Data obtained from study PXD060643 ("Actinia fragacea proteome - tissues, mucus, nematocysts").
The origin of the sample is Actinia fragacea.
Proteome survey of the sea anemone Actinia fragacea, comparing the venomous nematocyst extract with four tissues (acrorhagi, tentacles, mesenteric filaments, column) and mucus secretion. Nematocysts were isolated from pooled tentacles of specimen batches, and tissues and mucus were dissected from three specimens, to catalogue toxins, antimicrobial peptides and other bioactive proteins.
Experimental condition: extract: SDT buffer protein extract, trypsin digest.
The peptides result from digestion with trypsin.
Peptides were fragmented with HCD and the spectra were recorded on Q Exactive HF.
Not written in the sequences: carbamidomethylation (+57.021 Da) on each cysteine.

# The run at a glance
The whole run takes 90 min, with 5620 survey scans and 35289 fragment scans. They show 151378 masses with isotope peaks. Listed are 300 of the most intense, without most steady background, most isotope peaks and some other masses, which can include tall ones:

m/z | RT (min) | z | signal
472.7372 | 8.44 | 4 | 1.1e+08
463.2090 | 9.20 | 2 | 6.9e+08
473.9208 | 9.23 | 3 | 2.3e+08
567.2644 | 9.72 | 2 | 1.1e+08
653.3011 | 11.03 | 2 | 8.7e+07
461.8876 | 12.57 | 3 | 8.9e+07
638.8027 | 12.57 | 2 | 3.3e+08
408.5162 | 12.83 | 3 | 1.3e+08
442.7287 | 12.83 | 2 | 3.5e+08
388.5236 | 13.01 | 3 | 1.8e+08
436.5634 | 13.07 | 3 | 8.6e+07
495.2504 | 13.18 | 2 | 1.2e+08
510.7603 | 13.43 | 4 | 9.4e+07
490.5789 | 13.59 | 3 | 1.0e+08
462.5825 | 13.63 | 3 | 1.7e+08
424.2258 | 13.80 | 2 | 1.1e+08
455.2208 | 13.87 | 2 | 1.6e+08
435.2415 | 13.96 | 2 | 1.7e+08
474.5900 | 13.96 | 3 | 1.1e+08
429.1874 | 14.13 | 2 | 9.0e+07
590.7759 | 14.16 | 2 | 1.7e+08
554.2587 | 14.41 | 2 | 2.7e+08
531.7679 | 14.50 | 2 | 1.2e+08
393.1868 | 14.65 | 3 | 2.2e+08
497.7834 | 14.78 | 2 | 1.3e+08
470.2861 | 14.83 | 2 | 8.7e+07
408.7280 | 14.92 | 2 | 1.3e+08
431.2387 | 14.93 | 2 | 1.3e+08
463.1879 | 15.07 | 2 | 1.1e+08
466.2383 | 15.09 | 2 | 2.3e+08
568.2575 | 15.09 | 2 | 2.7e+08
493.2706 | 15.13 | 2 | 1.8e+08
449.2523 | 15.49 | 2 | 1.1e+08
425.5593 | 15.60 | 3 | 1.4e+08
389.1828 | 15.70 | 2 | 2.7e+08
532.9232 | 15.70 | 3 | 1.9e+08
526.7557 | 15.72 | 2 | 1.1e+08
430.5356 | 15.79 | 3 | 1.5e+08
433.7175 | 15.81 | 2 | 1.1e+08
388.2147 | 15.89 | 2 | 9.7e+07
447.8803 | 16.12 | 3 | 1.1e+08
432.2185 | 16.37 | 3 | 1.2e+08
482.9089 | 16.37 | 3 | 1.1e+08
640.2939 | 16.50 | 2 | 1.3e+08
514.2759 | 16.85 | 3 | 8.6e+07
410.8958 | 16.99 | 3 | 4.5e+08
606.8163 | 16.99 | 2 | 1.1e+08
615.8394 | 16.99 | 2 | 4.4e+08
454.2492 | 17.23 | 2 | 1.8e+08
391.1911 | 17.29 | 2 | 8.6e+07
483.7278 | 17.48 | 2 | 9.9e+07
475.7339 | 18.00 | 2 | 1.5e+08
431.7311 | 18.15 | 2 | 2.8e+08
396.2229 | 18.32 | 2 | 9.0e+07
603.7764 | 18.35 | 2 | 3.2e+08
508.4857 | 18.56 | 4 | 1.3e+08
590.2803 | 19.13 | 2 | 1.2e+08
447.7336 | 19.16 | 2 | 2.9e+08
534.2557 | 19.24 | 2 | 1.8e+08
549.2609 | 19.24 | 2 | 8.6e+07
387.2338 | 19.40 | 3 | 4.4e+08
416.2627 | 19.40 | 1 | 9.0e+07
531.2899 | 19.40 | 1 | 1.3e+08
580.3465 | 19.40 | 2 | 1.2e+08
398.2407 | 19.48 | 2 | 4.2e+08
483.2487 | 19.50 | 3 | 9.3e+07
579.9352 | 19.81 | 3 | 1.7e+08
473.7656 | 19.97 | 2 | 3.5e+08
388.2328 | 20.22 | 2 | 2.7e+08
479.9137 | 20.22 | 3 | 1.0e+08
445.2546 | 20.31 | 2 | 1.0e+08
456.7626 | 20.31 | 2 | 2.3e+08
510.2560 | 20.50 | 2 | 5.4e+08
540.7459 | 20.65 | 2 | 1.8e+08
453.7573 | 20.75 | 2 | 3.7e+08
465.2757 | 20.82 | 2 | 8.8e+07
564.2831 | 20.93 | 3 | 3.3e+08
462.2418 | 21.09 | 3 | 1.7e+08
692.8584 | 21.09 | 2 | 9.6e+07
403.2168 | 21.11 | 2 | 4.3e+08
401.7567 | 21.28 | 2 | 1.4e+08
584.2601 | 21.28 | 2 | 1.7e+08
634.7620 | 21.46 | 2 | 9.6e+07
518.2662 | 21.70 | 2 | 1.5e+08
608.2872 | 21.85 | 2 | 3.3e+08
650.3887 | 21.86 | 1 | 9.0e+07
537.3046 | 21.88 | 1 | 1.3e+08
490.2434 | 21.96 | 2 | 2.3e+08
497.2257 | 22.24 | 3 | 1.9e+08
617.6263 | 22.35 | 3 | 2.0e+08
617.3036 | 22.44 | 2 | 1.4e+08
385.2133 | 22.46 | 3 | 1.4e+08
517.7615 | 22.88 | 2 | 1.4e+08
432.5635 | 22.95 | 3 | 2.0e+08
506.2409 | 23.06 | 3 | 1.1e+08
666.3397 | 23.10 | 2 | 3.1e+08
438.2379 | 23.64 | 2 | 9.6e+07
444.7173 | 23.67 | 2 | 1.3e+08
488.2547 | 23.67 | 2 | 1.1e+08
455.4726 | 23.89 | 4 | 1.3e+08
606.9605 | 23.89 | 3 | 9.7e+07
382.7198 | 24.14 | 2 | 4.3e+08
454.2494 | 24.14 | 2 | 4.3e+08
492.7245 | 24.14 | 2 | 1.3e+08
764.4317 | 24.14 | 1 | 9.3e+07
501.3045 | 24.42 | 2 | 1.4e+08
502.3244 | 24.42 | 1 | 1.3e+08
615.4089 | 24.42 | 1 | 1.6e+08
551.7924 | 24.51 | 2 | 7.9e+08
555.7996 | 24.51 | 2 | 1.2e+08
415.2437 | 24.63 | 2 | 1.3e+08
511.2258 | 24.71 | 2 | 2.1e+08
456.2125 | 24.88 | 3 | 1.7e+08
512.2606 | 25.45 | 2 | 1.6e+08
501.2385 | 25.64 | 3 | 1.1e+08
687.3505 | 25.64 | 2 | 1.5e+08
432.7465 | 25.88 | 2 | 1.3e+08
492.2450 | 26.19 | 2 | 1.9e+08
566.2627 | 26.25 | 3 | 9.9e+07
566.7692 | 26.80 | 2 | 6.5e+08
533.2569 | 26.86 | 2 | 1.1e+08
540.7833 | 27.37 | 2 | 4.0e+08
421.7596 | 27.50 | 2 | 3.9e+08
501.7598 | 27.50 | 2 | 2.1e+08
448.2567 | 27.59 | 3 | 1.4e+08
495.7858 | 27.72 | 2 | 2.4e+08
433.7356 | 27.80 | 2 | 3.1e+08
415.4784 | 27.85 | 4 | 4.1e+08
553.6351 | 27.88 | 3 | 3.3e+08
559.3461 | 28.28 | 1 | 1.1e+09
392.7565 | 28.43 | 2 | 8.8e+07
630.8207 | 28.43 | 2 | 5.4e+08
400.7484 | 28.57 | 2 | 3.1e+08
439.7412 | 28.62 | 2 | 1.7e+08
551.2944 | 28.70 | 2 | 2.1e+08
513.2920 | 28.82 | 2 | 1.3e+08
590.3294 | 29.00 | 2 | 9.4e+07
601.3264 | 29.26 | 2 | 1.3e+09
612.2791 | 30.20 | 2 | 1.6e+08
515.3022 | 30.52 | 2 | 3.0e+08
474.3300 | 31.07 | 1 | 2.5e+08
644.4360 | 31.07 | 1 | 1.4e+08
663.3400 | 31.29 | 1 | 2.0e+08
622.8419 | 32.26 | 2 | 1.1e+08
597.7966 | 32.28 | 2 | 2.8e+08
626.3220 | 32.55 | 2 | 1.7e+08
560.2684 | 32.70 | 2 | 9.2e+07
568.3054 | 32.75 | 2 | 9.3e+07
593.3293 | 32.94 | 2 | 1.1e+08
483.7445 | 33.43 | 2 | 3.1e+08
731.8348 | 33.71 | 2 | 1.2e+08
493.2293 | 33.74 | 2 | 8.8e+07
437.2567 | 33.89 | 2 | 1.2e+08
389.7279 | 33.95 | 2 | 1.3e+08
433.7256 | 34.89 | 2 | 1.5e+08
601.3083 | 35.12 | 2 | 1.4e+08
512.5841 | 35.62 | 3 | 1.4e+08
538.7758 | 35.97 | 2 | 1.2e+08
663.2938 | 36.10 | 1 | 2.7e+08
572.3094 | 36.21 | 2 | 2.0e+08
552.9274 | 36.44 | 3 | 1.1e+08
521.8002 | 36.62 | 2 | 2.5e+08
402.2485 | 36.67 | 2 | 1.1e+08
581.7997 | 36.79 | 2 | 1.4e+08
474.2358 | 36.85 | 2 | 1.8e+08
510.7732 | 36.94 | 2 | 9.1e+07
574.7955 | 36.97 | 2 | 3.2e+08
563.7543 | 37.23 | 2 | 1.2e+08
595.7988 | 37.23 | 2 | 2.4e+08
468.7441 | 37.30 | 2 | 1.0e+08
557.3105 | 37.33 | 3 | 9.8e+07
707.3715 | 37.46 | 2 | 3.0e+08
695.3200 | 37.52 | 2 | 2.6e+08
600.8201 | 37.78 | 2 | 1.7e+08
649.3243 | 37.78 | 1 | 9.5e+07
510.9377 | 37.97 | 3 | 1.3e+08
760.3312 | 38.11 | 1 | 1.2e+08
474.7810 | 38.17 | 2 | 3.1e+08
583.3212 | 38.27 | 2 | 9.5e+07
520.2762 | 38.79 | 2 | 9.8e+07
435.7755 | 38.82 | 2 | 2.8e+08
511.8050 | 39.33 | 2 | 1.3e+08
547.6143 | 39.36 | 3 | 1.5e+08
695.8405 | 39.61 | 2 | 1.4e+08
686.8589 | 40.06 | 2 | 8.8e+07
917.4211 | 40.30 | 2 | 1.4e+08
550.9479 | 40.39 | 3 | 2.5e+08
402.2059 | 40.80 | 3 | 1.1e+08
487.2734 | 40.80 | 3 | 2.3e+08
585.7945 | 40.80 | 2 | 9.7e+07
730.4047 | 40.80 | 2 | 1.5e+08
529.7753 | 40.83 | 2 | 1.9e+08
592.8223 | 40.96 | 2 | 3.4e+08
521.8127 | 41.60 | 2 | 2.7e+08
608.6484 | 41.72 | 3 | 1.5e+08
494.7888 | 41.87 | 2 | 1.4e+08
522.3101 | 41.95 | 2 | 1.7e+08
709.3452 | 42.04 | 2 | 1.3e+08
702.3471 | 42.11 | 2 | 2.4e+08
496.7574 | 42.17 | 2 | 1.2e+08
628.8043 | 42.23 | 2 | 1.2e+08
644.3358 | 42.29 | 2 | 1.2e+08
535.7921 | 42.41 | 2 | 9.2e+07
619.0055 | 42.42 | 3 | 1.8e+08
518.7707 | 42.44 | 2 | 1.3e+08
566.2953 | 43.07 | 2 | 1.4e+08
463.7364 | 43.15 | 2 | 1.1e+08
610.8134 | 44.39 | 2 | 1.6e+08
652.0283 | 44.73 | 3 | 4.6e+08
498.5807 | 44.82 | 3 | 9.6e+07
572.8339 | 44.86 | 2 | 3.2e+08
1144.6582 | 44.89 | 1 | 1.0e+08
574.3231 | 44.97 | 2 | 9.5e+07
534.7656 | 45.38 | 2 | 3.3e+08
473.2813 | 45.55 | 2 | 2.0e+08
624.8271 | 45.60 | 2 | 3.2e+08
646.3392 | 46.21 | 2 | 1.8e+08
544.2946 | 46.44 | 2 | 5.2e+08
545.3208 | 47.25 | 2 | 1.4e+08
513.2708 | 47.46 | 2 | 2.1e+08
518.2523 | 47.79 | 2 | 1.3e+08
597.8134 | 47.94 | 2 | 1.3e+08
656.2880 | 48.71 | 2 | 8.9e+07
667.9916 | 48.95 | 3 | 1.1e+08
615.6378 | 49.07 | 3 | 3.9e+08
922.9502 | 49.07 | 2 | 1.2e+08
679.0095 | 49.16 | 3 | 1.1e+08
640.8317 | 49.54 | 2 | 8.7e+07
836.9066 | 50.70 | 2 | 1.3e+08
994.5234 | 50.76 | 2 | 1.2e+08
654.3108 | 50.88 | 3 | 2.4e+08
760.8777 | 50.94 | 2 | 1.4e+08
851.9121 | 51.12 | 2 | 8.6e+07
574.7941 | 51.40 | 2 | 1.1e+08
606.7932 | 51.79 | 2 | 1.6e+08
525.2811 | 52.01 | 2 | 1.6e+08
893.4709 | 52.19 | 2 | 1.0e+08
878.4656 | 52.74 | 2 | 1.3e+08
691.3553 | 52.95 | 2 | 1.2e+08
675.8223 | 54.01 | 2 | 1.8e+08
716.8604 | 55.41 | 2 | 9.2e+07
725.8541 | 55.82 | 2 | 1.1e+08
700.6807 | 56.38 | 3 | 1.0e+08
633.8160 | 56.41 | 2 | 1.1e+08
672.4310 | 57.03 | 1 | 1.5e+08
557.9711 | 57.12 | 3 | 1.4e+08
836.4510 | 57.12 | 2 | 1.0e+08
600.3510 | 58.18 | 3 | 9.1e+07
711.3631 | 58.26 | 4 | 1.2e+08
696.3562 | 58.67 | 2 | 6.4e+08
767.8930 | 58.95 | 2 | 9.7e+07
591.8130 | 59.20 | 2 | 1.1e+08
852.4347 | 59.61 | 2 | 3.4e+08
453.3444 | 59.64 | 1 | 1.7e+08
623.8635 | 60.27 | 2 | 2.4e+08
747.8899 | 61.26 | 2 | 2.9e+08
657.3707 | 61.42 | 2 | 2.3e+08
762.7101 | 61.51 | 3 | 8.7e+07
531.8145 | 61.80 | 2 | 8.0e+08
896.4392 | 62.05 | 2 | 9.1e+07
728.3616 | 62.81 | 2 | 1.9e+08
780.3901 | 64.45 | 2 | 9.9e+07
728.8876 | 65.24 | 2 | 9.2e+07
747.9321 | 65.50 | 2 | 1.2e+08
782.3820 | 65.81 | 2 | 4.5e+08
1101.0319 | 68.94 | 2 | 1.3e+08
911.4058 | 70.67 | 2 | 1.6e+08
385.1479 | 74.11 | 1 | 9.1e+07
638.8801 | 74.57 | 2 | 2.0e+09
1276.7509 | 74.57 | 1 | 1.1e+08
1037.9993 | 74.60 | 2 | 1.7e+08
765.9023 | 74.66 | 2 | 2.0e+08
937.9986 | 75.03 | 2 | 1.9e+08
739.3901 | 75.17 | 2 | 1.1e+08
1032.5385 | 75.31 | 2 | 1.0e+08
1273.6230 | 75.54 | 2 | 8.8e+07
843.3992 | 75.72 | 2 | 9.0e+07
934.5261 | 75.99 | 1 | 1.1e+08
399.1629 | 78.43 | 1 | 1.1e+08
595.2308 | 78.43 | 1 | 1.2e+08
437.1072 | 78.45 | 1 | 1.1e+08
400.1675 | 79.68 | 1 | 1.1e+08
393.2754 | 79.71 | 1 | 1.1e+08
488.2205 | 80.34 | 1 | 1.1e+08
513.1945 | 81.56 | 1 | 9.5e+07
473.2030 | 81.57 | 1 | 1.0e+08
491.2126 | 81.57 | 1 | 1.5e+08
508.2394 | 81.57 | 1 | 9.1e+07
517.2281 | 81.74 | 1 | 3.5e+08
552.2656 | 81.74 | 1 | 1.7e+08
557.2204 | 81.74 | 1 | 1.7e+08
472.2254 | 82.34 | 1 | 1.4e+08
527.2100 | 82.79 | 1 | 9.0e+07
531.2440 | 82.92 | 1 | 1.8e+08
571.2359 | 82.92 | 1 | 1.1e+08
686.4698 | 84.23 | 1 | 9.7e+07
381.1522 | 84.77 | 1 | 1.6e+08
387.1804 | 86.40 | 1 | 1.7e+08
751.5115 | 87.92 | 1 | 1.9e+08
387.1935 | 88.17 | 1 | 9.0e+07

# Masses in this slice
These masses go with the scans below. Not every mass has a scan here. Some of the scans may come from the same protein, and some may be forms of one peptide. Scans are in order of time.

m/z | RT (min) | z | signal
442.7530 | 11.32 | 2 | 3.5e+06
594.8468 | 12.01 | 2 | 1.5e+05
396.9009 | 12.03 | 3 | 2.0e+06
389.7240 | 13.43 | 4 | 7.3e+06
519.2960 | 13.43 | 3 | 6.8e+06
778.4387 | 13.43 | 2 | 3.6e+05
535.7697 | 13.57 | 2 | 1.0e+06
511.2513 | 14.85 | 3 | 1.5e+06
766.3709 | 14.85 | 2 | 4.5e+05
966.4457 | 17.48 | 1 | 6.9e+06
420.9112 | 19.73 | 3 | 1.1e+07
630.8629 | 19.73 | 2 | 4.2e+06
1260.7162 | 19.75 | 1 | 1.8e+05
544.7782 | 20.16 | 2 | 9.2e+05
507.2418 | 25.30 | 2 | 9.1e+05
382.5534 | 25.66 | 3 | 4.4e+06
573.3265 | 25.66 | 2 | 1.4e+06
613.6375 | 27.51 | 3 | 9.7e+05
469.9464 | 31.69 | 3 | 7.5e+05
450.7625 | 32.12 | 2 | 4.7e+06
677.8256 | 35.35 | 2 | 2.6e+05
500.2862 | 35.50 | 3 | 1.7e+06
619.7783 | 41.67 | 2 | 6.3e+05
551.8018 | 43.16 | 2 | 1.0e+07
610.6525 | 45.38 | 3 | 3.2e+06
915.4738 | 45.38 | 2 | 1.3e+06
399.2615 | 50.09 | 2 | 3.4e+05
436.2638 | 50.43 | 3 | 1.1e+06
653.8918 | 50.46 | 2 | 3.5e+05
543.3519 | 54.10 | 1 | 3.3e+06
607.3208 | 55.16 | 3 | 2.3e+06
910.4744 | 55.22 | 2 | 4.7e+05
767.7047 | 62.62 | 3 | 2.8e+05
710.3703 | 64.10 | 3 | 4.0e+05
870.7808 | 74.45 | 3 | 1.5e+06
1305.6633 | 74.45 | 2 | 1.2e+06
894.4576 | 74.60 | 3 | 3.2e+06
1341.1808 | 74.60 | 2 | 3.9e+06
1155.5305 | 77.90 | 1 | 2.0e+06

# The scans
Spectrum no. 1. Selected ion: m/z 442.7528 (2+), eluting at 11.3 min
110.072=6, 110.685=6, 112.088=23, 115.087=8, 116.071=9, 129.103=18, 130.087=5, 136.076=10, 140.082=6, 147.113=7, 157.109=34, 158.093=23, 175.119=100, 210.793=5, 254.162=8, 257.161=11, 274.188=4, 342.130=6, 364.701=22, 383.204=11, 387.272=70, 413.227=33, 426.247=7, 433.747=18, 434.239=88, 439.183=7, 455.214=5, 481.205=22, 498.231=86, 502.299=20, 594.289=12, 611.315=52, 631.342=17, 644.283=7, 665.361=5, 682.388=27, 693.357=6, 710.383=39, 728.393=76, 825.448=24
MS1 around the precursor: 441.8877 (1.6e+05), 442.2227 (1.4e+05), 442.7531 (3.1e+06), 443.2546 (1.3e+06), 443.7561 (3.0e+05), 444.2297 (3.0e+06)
Best candidate: RPEDIVR
Confidence: high, 99%
Other possibilities: nothing close
Annotation: y1 175.119, prec-NH3 2+ 434.239, b4 498.231, y6 728.393, y3 387.272, b5 611.315, b6 710.383, y1-H2O 157.109, a6 682.388, y1-NH3 158.093, Imm-R-NH3 112.088, y6 2+ 364.701, b4-NH3 481.205, y4 502.299, prec-H2O 2+ 433.747, y5 631.342, b5-NH3 594.289, y2-NH3 257.161, b3 383.204, b2 254.162, int PED 342.130, b6-NH3 693.357, int PEDI 455.214, y2 274.188

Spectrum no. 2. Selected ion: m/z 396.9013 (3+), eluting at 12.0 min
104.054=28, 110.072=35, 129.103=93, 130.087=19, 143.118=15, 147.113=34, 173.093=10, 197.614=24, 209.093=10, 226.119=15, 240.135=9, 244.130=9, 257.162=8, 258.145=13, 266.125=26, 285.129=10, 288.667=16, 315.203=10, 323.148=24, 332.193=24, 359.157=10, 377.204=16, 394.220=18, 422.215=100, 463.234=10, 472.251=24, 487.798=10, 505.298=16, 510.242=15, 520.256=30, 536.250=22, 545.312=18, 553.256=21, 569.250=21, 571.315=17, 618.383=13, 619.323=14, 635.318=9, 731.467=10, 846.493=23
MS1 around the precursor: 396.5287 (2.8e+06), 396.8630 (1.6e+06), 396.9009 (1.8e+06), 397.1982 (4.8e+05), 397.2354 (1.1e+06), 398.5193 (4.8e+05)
Best candidate: VDKDIIKTEK
Confidence: high, 99%
Other possibilities: nothing close
Annotation: y1-H2O 129.103, y1 147.113, y7 846.493, y1-NH3 130.087, y9 2+ 545.312, b5 571.315, y4 505.298, y3 377.204, y5 618.383, y2-H2O 258.145, int DKD 359.157, a3 315.203, y8 2+ 487.798, y6 731.467

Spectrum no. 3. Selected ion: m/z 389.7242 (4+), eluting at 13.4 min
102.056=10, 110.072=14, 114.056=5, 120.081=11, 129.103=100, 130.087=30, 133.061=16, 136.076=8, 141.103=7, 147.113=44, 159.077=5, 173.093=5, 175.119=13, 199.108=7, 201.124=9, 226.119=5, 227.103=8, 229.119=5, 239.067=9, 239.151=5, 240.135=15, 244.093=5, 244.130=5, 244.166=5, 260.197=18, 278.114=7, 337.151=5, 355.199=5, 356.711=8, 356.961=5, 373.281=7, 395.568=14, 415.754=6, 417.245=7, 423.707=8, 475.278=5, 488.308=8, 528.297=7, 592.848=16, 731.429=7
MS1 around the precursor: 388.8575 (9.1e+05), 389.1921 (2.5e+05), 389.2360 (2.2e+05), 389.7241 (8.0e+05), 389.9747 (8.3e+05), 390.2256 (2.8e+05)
Best candidate: DQKPEKVDKDIIK
Confidence: high, 99%
Other possibilities: nothing close
Annotation: y1-H2O 129.103, y1 147.113, y1-NH3 130.087, y2 260.197, y10 2+ 592.848, y10 3+ 395.568, Imm-E 102.056, y4 488.308, y3 373.281, y6 731.429, y7 2+ 415.754, int KPE 355.199, b4-H2O 2+ 226.119, b2 244.093

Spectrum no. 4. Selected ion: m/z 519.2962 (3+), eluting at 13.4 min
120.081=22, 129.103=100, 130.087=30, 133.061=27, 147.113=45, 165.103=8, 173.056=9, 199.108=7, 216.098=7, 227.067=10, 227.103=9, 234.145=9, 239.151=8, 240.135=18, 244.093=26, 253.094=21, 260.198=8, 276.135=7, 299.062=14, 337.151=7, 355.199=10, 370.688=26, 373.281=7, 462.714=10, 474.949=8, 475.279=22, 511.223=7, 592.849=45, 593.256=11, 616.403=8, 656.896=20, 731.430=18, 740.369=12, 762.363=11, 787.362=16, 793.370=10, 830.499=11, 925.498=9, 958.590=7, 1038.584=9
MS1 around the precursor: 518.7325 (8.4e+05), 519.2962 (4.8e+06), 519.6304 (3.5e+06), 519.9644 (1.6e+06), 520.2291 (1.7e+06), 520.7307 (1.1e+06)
Same neutral mass as scan 3, in a different charge state and at about the same time. The peaks in common include scan 3's b2, y1, y2, y3, y6 and y10 2+.
Best candidate: DQKPEKVDKDIIK
Confidence: high, 99%
Other possibilities: nothing close
Annotation: y1-H2O 129.103, y10 2+ 592.849, y1 147.113, y1-NH3 130.087, b2 244.093, y11 2+ 656.896, y6 731.430, y7 830.499, b2-NH3 227.067, int KPE 355.199, y5 616.403, y2 260.198, y3 373.281, a2 216.098, y8 958.590

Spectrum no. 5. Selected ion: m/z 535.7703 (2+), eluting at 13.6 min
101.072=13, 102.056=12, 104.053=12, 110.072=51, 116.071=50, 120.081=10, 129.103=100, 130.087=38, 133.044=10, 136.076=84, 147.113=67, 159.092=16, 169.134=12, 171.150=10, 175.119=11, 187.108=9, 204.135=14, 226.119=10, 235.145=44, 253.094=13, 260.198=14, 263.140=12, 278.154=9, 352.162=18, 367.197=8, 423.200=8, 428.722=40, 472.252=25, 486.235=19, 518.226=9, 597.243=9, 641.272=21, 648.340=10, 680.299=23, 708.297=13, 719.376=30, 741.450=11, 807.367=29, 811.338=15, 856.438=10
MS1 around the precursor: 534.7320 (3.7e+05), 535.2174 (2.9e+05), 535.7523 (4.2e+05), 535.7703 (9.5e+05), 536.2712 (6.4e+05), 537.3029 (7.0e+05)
Best candidate: VDHAQEMLK
Confidence: high, 99%
Other possibilities: nothing close
Annotation: y1-H2O 129.103, y1 147.113, Imm-H 110.072, y7 2+ 428.722, y1-NH3 130.087, y6 719.376, b6 680.299, y8 2+ 486.235, b3 352.162, b7 811.338, y2 260.198, Imm-Q 101.072, Imm-M 104.053, Imm-E 102.056, y7 856.438, y5 648.340, a2 187.108, b4 423.200

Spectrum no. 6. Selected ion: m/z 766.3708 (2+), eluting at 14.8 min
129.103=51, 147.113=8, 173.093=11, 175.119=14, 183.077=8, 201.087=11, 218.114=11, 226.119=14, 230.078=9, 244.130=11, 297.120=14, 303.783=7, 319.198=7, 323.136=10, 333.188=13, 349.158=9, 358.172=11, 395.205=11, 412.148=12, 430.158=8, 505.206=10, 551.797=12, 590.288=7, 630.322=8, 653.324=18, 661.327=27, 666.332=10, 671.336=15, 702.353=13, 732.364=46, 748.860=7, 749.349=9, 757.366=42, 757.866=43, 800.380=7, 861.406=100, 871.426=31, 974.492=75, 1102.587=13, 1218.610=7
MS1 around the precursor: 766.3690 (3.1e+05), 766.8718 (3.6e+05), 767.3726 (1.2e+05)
Best candidate: EANDKLEAAQEASR
Confidence: high, 99%
Other possibilities: nothing close
Annotation: y8 861.406, y9 974.492, y7 732.364, prec-H2O 2+ isotope 757.866, prec-H2O 2+ 757.366, y6 661.327, b6-H2O 653.324, b6 671.336, y1 175.119, b3-H2O 297.120, y3 333.188, y10 1102.587, y10 2+ 551.797, b4-H2O 412.148, int DK 244.130, y7-NH3 2+ 358.172, a2 173.093, b2 201.087, y12 2+ 666.332, int ND 230.078, b2-H2O 183.077, b4 430.158, y5 590.288, b7 800.380

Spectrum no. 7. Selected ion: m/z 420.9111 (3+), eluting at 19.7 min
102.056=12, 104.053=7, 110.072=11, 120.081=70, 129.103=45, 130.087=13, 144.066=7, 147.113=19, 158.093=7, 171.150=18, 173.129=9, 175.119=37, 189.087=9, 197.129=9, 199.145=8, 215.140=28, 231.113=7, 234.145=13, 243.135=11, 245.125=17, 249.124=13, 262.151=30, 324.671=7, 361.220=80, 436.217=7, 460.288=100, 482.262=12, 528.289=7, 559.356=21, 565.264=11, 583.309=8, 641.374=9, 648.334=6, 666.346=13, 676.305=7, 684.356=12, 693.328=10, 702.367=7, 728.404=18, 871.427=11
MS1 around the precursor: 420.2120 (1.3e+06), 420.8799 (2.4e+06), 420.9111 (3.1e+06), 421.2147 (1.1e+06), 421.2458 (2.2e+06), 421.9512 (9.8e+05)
Best candidate: EIKETTVVVSR
Confidence: high, 99%
Other possibilities: nothing close
Annotation: y4 460.288, y3 361.220, y1 175.119, y2 262.151, a2 215.140, y5 559.356, int VV-CO 171.150, y2-NH3 245.125, b6-H2O 684.356, a1 102.056, b4-H2O 482.262, b2 243.135, int VV 199.145, b5-H2O 583.309, y1-NH3 158.093, b6 702.367

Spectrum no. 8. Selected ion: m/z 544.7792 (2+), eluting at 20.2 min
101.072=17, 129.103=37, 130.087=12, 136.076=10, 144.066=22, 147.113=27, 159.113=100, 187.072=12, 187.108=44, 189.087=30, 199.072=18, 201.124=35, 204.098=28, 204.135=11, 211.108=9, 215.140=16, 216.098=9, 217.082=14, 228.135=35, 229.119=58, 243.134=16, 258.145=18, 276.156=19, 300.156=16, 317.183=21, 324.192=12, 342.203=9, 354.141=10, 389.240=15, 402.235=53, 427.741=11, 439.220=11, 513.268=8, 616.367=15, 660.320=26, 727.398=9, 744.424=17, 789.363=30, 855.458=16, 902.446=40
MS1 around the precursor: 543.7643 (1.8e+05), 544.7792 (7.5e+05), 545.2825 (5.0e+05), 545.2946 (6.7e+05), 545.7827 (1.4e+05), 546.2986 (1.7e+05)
Best candidate: SVLEEEPTGK
Confidence: high, 99%
Other possibilities: nothing close
Annotation: a2 159.113, y4 402.235, b2 187.108, y8 902.446, y1-H2O 129.103, y7 789.363, y1 147.113, y6 660.320, y1-NH3 130.087, int VLE-H2O 324.192, y2 204.135, int VLE 342.203, y5-H2O 513.268

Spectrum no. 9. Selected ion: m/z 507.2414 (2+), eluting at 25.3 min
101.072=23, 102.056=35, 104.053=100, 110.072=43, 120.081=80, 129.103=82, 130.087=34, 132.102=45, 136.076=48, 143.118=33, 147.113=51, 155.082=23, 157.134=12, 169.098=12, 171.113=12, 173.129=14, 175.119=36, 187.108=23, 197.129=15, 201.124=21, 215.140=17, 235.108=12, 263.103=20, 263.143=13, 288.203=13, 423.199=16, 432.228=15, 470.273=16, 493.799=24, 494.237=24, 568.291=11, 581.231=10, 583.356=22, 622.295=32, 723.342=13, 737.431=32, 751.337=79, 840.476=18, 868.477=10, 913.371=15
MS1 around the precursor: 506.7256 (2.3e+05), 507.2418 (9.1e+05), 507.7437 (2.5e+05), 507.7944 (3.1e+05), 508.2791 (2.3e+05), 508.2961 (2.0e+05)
Best candidate: AVDHAQEML
Confidence: high, 99%
Other possibilities: nothing close
Annotation: Imm-M 104.053, b7 751.337, y1 132.102, Imm-H 110.072, Imm-E 102.056, a2 143.118, b6 622.295, b5 494.237, Imm-Q 101.072, b4 423.199, y2 263.143, a7 723.342, b2 171.113

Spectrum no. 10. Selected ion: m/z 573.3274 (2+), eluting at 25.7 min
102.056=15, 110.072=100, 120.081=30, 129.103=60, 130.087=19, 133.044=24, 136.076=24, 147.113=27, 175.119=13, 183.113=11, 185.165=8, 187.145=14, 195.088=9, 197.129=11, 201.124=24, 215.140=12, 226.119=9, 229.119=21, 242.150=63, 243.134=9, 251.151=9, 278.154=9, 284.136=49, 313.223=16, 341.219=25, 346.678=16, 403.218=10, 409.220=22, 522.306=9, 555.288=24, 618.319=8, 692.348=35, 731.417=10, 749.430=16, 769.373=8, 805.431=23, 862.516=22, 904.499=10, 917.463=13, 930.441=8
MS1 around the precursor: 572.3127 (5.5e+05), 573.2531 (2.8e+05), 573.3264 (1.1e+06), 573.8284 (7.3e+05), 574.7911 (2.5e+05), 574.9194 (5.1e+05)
Best candidate: AGLVLHSAIHGA
Confidence: high, 99%
Other possibilities: nothing close
Annotation: Imm-H 110.072, b3 242.150, y3 284.136, y7 692.348, b4 341.219, y6 555.288, y8 805.431, int LHSA 409.220, b9 862.516, y7 2+ 346.678, b8 749.430, a4 313.223, y8 2+ 403.218, b8-H2O 731.417, y9 904.499, int LH 251.151, int HG 195.088

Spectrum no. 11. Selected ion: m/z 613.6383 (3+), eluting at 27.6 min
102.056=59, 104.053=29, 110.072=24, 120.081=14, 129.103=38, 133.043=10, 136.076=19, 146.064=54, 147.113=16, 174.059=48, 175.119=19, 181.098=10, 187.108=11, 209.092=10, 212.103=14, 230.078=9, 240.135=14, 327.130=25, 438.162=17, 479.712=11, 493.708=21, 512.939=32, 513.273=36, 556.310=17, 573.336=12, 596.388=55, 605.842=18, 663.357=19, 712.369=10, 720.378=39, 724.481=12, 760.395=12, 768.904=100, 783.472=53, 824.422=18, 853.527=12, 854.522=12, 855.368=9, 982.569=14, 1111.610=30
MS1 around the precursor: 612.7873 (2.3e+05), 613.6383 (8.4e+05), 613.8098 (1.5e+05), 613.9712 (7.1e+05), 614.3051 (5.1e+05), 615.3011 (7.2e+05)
Best candidate: [Acetyl]-MEPNDVEEEKPRPVK
Confidence: high, 99%
Other possibilities: nothing close
Annotation: y13 2+ 768.904, Imm-E 102.056, y5 596.388, a1 146.064, b1 174.059, y12 2+ 720.378, y1-H2O 129.103, y13 3+ isotope 513.273, y13 3+ 512.939, y9 1111.610, Imm-M 104.053, int PND 327.130, y11 2+ 663.357, y10 2+ 605.842, y14-H2O 2+ 824.422, y9 2+ 556.310, y1 147.113, y8 982.569, int PN 212.103, y13-NH3 2+ 760.395, y7 853.527, y6 724.481, int ND 230.078

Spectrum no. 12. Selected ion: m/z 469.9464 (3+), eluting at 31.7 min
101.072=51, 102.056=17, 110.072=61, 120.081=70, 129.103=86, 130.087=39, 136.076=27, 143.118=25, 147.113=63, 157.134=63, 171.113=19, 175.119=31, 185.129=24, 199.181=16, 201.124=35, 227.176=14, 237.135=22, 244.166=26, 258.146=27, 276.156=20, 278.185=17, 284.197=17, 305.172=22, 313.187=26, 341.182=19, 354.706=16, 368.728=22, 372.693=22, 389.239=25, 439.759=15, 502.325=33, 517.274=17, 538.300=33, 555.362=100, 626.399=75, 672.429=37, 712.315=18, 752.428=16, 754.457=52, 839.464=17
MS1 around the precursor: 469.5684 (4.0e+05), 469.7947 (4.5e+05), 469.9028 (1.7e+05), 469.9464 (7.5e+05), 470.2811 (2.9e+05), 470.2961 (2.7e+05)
Best candidate: VHKEELGLLLEK
Confidence: high, 99%
Other possibilities: nothing close
Annotation: y1-H2O 129.103, y1 147.113, Imm-H 110.072, y1-NH3 130.087, y6 672.429, y4 502.325, y2-H2O 258.146, y3 389.239, b2 237.135, y2 276.156, int LGL 284.197, Imm-E 102.056

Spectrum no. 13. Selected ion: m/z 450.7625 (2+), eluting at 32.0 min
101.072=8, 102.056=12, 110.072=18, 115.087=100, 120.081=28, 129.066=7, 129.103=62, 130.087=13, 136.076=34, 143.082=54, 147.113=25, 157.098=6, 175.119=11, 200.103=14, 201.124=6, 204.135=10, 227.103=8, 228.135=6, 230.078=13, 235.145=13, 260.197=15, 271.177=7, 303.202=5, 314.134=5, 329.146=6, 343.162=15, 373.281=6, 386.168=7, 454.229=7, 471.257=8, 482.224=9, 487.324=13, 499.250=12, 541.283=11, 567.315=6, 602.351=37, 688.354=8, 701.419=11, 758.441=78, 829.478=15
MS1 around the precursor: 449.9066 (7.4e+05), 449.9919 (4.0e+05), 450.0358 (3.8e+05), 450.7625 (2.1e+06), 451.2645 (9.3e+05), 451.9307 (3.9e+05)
Best candidate: AAGVDNLLK
Confidence: high, 99%
Other possibilities: nothing close
Annotation: a2 115.087, y7 758.441, y1-H2O 129.103, b2 143.082, y5 602.351, y1 147.113, int DNL 343.162, y8 829.478, y2 260.197, b3 200.103, y1-NH3 130.087, int DN 230.078, y4 487.324, y6 701.419, int AG-CO 101.072, int AG 129.066, int GVDN 386.168, y3 373.281, int NL 228.135, int GV 157.098, int VDN 329.146

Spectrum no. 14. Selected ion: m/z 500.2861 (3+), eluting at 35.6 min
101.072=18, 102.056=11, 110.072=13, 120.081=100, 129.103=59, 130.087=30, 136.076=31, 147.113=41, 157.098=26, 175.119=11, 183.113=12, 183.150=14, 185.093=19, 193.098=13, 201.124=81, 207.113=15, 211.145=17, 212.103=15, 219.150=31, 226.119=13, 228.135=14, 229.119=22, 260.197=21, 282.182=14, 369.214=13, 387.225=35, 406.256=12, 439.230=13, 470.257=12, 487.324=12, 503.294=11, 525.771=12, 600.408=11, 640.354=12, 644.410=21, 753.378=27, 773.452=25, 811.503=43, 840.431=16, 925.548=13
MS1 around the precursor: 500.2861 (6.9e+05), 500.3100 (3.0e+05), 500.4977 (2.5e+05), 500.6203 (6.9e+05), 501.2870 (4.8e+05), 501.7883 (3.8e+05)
Best candidate: PSFNKNPNINILK
Confidence: high, 99%
Other possibilities: nothing close
Annotation: Imm-F 120.081, y1-H2O 129.103, y7 811.503, y1 147.113, y1-NH3 130.087, a2 157.098, y2 260.197, b2 185.093, y8 925.548, int NPNI 439.230, y4 487.324, y7 2+ 406.256, y5 600.408

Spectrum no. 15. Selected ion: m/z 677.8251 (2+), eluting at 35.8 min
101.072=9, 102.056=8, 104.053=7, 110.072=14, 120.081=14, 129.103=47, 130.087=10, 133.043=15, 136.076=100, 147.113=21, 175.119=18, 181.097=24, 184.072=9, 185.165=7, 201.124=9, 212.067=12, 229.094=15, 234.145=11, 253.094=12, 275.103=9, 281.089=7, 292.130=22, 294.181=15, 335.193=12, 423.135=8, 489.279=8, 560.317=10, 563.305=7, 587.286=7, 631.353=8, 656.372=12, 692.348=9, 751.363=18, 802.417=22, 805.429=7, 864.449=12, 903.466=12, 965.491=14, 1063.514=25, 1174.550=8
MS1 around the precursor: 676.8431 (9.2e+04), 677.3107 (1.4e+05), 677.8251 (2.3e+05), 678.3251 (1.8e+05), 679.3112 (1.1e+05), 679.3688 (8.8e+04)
Best candidate: YQEELEDITSK
Confidence: high, 99%
Other possibilities: nothing close
Annotation: Imm-Y 136.076, y1-H2O 129.103, y9 1063.514, b2 292.130, y1 147.113, y3 335.193, y2 234.145, y1-NH3 130.087, b2-NH3 275.103, Imm-Q 101.072, y6 692.348, y10-NH3 1174.550, Imm-E 102.056, y7 805.429, y5 563.305, y10-H2O 2+ 587.286

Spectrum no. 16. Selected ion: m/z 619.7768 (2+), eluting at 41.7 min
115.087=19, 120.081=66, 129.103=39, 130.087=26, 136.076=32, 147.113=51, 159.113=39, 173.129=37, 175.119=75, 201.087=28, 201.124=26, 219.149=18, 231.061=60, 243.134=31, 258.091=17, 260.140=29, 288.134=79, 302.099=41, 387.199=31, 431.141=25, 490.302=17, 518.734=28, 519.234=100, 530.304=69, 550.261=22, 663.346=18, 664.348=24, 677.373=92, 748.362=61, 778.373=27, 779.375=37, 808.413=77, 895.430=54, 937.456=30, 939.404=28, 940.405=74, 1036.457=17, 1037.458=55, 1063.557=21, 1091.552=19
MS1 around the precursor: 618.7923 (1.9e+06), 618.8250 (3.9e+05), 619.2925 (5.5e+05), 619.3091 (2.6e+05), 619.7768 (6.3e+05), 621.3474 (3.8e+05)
Best candidate: DDAEMFGQAVR
Confidence: high, 99%
Other possibilities: nothing close
Annotation: y6 677.373, y7 808.413, y1 175.119, y5 530.304, Imm-F 120.081, b2 231.061, b3 302.099, y8 937.456, b4 431.141

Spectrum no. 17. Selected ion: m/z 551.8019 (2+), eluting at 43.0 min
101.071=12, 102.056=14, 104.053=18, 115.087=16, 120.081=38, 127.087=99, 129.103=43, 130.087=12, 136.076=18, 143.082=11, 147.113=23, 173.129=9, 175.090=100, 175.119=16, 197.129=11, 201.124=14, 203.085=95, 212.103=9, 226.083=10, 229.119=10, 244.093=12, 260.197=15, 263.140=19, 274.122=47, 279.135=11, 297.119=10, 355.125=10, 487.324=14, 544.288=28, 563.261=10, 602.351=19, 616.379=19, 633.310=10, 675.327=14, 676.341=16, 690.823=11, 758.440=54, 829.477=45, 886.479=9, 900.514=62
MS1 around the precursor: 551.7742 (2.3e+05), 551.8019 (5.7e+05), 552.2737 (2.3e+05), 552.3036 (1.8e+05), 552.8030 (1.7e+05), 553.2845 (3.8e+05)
Compared with scan 13, the neutral mass is about 202.08 Da heavier. Shared peaks include that scan's y1, y2, y4, y5, y7 and y8.
Best candidate: AMAAGVDNLLK
Confidence: high, 99%
Other possibilities: nothing close
Annotation: a2 175.090, b2 203.085, y9 900.514, y7 758.440, b3 274.122, y8 829.477, y1-H2O 129.103, y1 147.113, y5 602.351, Imm-M 104.053, int AA-CO 115.087, y2 260.197, y4 487.324, y1-NH3 130.087, int AA 143.082

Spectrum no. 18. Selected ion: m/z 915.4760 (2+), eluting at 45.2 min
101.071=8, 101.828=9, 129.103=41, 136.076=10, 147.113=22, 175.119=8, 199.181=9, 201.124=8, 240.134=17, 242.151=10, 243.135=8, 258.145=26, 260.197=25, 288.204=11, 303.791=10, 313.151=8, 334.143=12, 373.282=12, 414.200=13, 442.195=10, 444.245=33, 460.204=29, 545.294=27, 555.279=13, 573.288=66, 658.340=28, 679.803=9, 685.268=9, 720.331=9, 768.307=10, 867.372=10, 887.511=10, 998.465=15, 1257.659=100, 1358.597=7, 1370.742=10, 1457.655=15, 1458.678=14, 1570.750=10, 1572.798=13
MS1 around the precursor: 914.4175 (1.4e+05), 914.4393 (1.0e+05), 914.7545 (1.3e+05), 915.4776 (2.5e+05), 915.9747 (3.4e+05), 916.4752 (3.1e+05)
Best candidate: KESDIPEDVDETVIIK
Confidence: fairly high, 90%
Other possibilities: nothing close
Annotation: y11 1257.659, b5 573.288, y1-H2O 129.103, b4 460.204, a5 545.294, b2 258.145, y2 260.197, y1 147.113, b2-H2O 240.134, b13 1457.655, y14 1572.798, b5-H2O 555.279, y3 373.282, b14 1570.750, b4-H2O 442.195, y12 1370.742, b12 2+ 679.803, int PEDVDE 685.268, b13-H2O 2+ 720.331, int TV 201.124, b12 1358.597

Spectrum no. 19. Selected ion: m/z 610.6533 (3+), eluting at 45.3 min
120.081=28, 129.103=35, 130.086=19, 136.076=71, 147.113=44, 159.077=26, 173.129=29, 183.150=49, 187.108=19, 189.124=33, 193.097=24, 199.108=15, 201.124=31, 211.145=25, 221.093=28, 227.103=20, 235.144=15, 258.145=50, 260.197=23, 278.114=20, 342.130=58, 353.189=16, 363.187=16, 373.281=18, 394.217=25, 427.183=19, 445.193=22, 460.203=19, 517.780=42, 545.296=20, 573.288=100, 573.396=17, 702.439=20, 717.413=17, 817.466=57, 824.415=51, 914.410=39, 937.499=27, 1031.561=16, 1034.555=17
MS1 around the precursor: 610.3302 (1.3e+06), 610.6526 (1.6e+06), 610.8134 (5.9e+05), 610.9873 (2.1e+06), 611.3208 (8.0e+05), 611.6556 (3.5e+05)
The same neutral mass as scan 18, at another charge and at about the same time. Recurring here: that scan's b2, b4, b5, y1, y2 and y3.
Best candidate: KESDIPEDVDETVIIK
Confidence: high, 99%
Other possibilities: nothing close
Annotation: b5 573.288, int PED 342.130, y7 817.466, b2 258.145, y1 147.113, b8 914.410, y1-H2O 129.103, y2 260.197, int ESDI 445.193, y6 702.439, a5 545.296, b4 460.203, y1-NH3 130.086, y3 373.281, y5 573.396, y9 1031.561
Likely also present: DAPLNTFVTDK (2+), giving y3 363.187, y7 824.415, y8 937.499, y9 1034.555

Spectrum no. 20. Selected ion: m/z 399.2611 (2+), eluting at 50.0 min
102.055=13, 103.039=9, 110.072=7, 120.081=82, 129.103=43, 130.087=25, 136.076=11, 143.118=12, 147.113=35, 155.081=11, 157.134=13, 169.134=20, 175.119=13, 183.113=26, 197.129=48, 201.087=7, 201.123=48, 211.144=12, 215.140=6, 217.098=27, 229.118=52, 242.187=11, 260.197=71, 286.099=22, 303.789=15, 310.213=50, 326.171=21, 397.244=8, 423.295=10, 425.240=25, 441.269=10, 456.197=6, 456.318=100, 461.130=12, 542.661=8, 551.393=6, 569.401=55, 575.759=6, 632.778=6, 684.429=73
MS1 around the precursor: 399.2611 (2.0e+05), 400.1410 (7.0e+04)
Best candidate: LDLPVLK
Confidence: fairly high, 95%
Other possibilities: nothing close
Annotation: y4 456.318, y6 684.429, y2 260.197, y5 569.401, b2 229.118, int LPV 310.213, int PV 197.129, a2 201.123, y1-H2O 129.103, y1 147.113, int DLPV 425.240, y1-NH3 130.087, int DLP 326.171, int PV-CO 169.134, int LP 211.144, y2-H2O 242.187, int LPVL 423.295

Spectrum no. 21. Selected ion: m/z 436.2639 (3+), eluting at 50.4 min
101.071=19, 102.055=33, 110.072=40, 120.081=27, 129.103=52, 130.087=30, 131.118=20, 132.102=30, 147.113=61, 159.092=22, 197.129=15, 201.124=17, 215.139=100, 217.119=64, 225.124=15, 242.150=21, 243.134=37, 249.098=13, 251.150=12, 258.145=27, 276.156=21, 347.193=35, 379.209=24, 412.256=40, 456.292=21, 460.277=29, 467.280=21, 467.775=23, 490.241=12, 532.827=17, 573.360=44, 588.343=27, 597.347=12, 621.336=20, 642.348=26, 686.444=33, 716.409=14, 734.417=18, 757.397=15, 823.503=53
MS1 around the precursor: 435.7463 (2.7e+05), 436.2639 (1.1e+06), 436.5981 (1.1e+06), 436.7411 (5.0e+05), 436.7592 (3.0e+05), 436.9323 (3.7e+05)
Best candidate: LELQHLLLAEK
Confidence: high, 99%
Other possibilities: nothing close
Annotation: a2 215.139, y1 147.113, y7 823.503, y1-H2O 129.103, y5 573.360, y7 2+ 412.256, Imm-H 110.072, b2 243.134, y3 347.193, y6 686.444, Imm-E 102.055, y1-NH3 130.087, y4 460.277, y10-H2O 2+ 588.343, y2-H2O 258.145, int LQH 379.209, y8-NH3 2+ 467.775, y8-H2O 2+ 467.280, y2 276.156, int LQ 242.150, b5 621.336, Imm-Q 101.071, b6 734.417, y9 2+ 532.827, b2-H2O 225.124, b6-H2O 716.409, int HL 251.150, y10 2+ 597.347

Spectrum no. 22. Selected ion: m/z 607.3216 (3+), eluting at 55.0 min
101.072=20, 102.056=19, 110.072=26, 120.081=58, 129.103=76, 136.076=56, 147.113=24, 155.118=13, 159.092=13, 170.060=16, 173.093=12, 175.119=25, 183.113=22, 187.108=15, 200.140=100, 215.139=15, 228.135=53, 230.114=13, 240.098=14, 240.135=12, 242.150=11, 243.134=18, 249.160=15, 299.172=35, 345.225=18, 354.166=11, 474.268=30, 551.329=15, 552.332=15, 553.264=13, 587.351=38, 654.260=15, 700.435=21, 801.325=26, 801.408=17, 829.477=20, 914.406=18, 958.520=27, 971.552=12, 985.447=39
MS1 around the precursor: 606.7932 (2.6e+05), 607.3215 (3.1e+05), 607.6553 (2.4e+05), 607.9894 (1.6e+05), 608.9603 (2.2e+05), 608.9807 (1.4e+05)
Best candidate: QELEAYKEEIIEAVR
Confidence: high, 99%
Other possibilities: nothing close
Annotation: Imm-Y 136.076, y5 587.351, y4 474.268, y8 958.520, y1 175.119, y6 700.435, a1 101.072, y7 829.477, Imm-E 102.056, y3 345.225, b2-H2O 240.098, b5-H2O 553.264, a2 230.114, b3-NH3 354.166
Likely also present: NLALFCDTMK (2+), giving y1 147.113, b2 228.135, b3 299.172, y5 654.260, y6 801.325, y7 914.406, y8 985.447

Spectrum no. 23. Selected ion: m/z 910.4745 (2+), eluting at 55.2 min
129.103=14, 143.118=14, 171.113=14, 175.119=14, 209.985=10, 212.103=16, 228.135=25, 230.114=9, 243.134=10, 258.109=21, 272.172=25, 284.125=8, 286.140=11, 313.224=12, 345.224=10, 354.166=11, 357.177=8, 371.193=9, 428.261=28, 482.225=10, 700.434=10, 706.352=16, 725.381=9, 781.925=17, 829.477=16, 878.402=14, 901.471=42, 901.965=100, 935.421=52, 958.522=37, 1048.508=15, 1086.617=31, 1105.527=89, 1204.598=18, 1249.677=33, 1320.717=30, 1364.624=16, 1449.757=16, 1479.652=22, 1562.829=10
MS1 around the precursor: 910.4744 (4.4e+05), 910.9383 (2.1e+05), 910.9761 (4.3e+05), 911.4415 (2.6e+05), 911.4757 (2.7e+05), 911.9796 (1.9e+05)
The same neutral mass as scan 22, in a different charge state and at about the same time. The peaks in common include that scan's y1, y3, y6, y7 and y8.
Best candidate: QELEAYKEEIIEAVR
Confidence: high, 99%
Other possibilities: nothing close
Annotation: prec-NH3 2+ 901.965, prec-H2O 2+ 901.471, y8 958.522, y10 1249.677, y9 1086.617, y11 1320.717, b2 258.109, y13 2+ 781.925, y7 829.477, y12 1449.757, y1 175.119, int AV 171.113, int AV-CO 143.118, b3-NH3 354.166, int EL 243.134, y3 345.224, y13 1562.829, y6 700.434, b4-H2O 482.225, b3 371.193, a2 230.114, y12 2+ 725.381

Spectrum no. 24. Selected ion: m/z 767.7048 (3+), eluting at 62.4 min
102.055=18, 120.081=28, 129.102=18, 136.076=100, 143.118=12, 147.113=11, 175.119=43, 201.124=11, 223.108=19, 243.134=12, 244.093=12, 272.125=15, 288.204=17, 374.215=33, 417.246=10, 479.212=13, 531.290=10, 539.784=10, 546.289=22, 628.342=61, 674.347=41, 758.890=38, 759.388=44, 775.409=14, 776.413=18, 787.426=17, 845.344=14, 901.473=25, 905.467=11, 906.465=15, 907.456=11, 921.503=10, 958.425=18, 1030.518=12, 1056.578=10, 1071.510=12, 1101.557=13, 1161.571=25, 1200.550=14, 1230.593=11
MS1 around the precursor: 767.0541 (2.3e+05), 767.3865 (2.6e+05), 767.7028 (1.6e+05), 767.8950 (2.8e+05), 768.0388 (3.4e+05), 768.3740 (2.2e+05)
Best candidate: YSDAEAHALLEAENLQEEIR
Confidence: high, 99%
Other possibilities: nothing close
Annotation: Imm-Y 136.076, y1 175.119, y5 674.347, y7 901.473, y4 546.289, a2 223.108, Imm-E 102.055, b9 958.425, y6 787.426, y2 288.204, int AEA 272.125, b8 845.344, b11 1200.550, y9 1101.557, b10 1071.510, int LE 243.134, y8 1030.518, int EN 244.093, y10 1230.593, y3 417.246

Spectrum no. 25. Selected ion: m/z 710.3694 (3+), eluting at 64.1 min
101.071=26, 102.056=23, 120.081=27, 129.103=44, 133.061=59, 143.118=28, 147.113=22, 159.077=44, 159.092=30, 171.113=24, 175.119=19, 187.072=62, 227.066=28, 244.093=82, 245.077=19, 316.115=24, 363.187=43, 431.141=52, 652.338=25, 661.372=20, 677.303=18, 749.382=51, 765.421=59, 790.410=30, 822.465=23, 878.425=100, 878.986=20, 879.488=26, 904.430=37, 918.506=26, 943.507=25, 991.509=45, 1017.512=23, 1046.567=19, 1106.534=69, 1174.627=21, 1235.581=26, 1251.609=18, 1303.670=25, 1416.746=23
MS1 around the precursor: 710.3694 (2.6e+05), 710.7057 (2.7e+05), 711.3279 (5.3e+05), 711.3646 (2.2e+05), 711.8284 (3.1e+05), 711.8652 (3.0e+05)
Best candidate: DQENLLLEQQKELEMLR
Confidence: high, 99%
Other possibilities: nothing close
Annotation: b2 244.093, y12 2+ 765.421, y6 790.410, b2-NH3 227.066, y14 2+ isotope 879.488, Imm-Q 101.071, y7 918.506, y10 2+ 652.338, y15 2+ 943.507, y10 1303.670, y11 1416.746, Imm-E 102.056, y9 1174.627, y5 661.372, y14 2+ 878.986, y8 1046.567, y1 175.119
Likely also present: DAEDIESWISEK (2+), giving y1 147.113, b2 187.072, b3 316.115, y3 363.187, b4 431.141, y6 749.382, y7 878.425, y8 991.509, y9 1106.534, y10 1235.581

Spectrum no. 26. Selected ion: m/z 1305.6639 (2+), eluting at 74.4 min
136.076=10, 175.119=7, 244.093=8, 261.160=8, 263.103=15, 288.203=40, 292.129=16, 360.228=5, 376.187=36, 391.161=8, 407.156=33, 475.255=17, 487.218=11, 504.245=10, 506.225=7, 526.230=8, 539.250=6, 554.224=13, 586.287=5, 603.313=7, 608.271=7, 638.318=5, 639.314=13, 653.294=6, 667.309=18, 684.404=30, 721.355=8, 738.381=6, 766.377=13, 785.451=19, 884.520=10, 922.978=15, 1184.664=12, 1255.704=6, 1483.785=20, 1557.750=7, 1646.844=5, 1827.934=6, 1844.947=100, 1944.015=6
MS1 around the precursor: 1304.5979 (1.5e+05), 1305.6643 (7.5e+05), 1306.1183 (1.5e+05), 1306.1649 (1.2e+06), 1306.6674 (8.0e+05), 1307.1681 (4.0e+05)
Best candidate: YQDFLVPTYGGNAGGSVVTPIADIR
Confidence: high, 99%
Other possibilities: nothing close
Annotation: y19 1844.947, y2 288.203, int DFL 376.187, b3 407.156, y6 684.404, y16 1483.785, y7 785.451, b5 667.309, int DFLV 475.255, b2 292.129, y19 2+ 922.978, int DF 263.103, a5 639.314, b4 554.224, b6 766.377, y12 1184.664, Imm-Y 136.076, int QDFL 504.245, y8 884.520, a4 526.230, int QDF 391.161, int QD 244.093, int FL 261.160, y1 175.119, y20 1944.015, a6 738.381, y13 1255.704, y19-NH3 1827.934, int FLV 360.228, y17 1646.844

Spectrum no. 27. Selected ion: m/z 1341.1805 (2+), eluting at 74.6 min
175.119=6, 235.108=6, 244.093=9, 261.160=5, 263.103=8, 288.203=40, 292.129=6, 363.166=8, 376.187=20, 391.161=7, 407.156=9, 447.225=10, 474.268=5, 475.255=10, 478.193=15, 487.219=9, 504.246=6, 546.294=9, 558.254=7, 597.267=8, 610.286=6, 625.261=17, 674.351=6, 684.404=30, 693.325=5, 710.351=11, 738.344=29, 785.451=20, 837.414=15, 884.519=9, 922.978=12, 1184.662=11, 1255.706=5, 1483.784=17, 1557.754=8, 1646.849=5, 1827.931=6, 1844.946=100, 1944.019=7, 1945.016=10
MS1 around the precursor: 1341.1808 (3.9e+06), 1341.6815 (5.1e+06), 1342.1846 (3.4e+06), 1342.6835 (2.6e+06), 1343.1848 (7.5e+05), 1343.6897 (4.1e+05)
Relative to scan 26, this peptide measures about 71.03 Da heavier. Shared peaks include scan 26's y8, y12, y13, y16, y17, y19, y19 2+ and y20. Shifted by that mass: that scan's b2 to 363.166 (b3 here), b3 to 478.193 (b4 here), b4 to 625.261 (b5 here), b5 to 738.344 (b6 here), b6 to 837.414 (b7 here).
Best candidate: AYQDFLVPTYGGNAGGSVVTPIADIR
Confidence: high, 99%
Other possibilities: nothing close
Annotation: y19 1844.946, y2 288.203, y6 684.404, b6 738.344, int DFL 376.187, y7 785.451, b5 625.261, y16 1483.784, b4 478.193, b7 837.414, y19 2+ 922.978, y12 1184.662, a6 710.351, int DFLV 475.255, y20 isotope 1945.016, int YQD 407.156, y8 884.519, int QD 244.093, a5 597.267, int DF 263.103, b3 363.166, y20 1944.019, int QDF 391.161, y1 175.119, y19-NH3 1827.931, int QDFL 504.246, b2 235.108, int YQ 292.129, y17 1646.849, int FL 261.160, y13 1255.706, y4 474.268

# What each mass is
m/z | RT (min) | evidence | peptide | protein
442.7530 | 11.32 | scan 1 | RPEDIVR | Alpha-adducin-like (A0A6P8HWJ8)
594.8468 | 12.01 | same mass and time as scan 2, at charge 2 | VDKDIIKTEK | Alpha-adducin-like (A0A6P8HWJ8)
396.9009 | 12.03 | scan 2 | VDKDIIKTEK | Alpha-adducin-like (A0A6P8HWJ8)
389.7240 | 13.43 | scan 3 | DQKPEKVDKDIIK | Alpha-adducin-like (A0A6P8HWJ8)
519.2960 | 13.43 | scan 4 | DQKPEKVDKDIIK | Alpha-adducin-like (A0A6P8HWJ8)
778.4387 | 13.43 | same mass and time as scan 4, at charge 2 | DQKPEKVDKDIIK | Alpha-adducin-like (A0A6P8HWJ8)
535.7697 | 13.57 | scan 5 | VDHAQEMLK | Tetraspanin (A0A6P8IWL4)
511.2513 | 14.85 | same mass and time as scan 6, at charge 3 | EANDKLEAAQEASR | Switch-associated protein 70-like (A0A6P8IQN5)
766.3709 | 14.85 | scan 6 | EANDKLEAAQEASR | Switch-associated protein 70-like (A0A6P8IQN5)
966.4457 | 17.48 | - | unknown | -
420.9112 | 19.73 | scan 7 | EIKETTVVVSR | Alpha-adducin-like (A0A6P8HWJ8)
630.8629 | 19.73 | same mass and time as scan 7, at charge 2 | EIKETTVVVSR | Alpha-adducin-like (A0A6P8HWJ8)
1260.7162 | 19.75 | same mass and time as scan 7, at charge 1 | EIKETTVVVSR | Alpha-adducin-like (A0A6P8HWJ8)
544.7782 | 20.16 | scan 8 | SVLEEEPTGK | Uncharacterized protein LOC116307204 isoform X1 (A0A6P8J5M8)
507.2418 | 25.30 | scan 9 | AVDHAQEML | Tetraspanin (A0A6P8IWL4)
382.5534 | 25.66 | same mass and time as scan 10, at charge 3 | AGLVLHSAIHGA | Alpha-adducin-like (A0A6P8HWJ8)
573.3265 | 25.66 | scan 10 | AGLVLHSAIHGA | Alpha-adducin-like (A0A6P8HWJ8)
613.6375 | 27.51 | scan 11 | [Acetyl]-MEPNDVEEEKPRPVK | Switch-associated protein 70-like (A0A6P8IQN5)
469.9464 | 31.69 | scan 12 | VHKEELGLLLEK | Switch-associated protein 70-like (A0A6P8IQN5)
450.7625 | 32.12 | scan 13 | AAGVDNLLK | Alpha-adducin-like (A0A6P8HWJ8)
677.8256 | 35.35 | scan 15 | YQEELEDITSK | receptor protein-tyrosine kinase (A0A6P8I9C8)
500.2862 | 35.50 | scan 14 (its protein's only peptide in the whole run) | PSFNKNPNINILK | Synaptophysin-like (A0A6P8IHP7) (rests on one peptide)
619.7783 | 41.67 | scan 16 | DDAEMFGQAVR | Protein enabled homolog isoform X1 (A0A6P8I757)
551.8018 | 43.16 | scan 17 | AMAAGVDNLLK | Alpha-adducin-like (A0A6P8HWJ8)
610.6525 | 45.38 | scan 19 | KESDIPEDVDETVIIK | Alpha-adducin-like (A0A6P8HWJ8)
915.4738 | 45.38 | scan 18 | KESDIPEDVDETVIIK | Alpha-adducin-like (A0A6P8HWJ8)
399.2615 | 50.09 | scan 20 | LDLPVLK | Uncharacterized protein LOC116307204 isoform X1 (A0A6P8J5M8)
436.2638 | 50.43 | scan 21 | LELQHLLLAEK | Switch-associated protein 70-like (A0A6P8IQN5)
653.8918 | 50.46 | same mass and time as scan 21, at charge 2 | LELQHLLLAEK | Switch-associated protein 70-like (A0A6P8IQN5)
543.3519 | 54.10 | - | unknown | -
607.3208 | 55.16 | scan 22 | QELEAYKEEIIEAVR | Protein enabled homolog isoform X1 (A0A6P8I757)
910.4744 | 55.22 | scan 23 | QELEAYKEEIIEAVR | Protein enabled homolog isoform X1 (A0A6P8I757)
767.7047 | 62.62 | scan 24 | YSDAEAHALLEAENLQEEIR | Switch-associated protein 70-like (A0A6P8IQN5)
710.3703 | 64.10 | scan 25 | DQENLLLEQQKELEMLR | Switch-associated protein 70-like (A0A6P8IQN5)
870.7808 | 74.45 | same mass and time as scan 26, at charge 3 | YQDFLVPTYGGNAGGSVVTPIADIR | Alpha-adducin-like (A0A6P8HWJ8)
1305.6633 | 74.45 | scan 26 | YQDFLVPTYGGNAGGSVVTPIADIR | Alpha-adducin-like (A0A6P8HWJ8)
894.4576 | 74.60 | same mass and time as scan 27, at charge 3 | AYQDFLVPTYGGNAGGSVVTPIADIR | Alpha-adducin-like (A0A6P8HWJ8)
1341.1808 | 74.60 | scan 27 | AYQDFLVPTYGGNAGGSVVTPIADIR | Alpha-adducin-like (A0A6P8HWJ8)
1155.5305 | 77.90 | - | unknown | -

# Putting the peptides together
- Scans 1, 2, 3, 4, 7, 10, 13, 17, 18, 19, 26 and 27: 10 peptides of Alpha-adducin-like (LOC116296815, A0A6P8HWJ8, Actinia tenebrosa). These scans cover residues 29-35, 79-104, 192-203, 304-314, 433-464 and 507-517 of its 629 residues.
- Scans 5 and 9: 2 peptides of Tetraspanin (LOC116305692, A0A6P8IWL4, Actinia tenebrosa). These scans cover residues 138-147 of its 235 residues.
- Scans 6, 11, 12, 21, 24 and 25: 6 peptides of Switch-associated protein 70-like (LOC116303334, A0A6P8IQN5, Actinia tenebrosa). These scans cover residues 1-15, 149-160, 352-368, 371-390, 400-410 and 492-505 of its 848 residues.
- Scans 8 and 20: 2 peptides of Uncharacterized protein LOC116307204 isoform X1 (LOC116307204, A0A6P8J5M8, Actinia tenebrosa). These scans cover residues 1034-1043 and 1302-1308 of its 1364 residues.
- Scans 16, 22 and 23: 2 peptides of Protein enabled homolog isoform X1 (LOC116299325, A0A6P8I757, Actinia tenebrosa). These scans cover residues 95-105 and 411-425 of its 432 residues.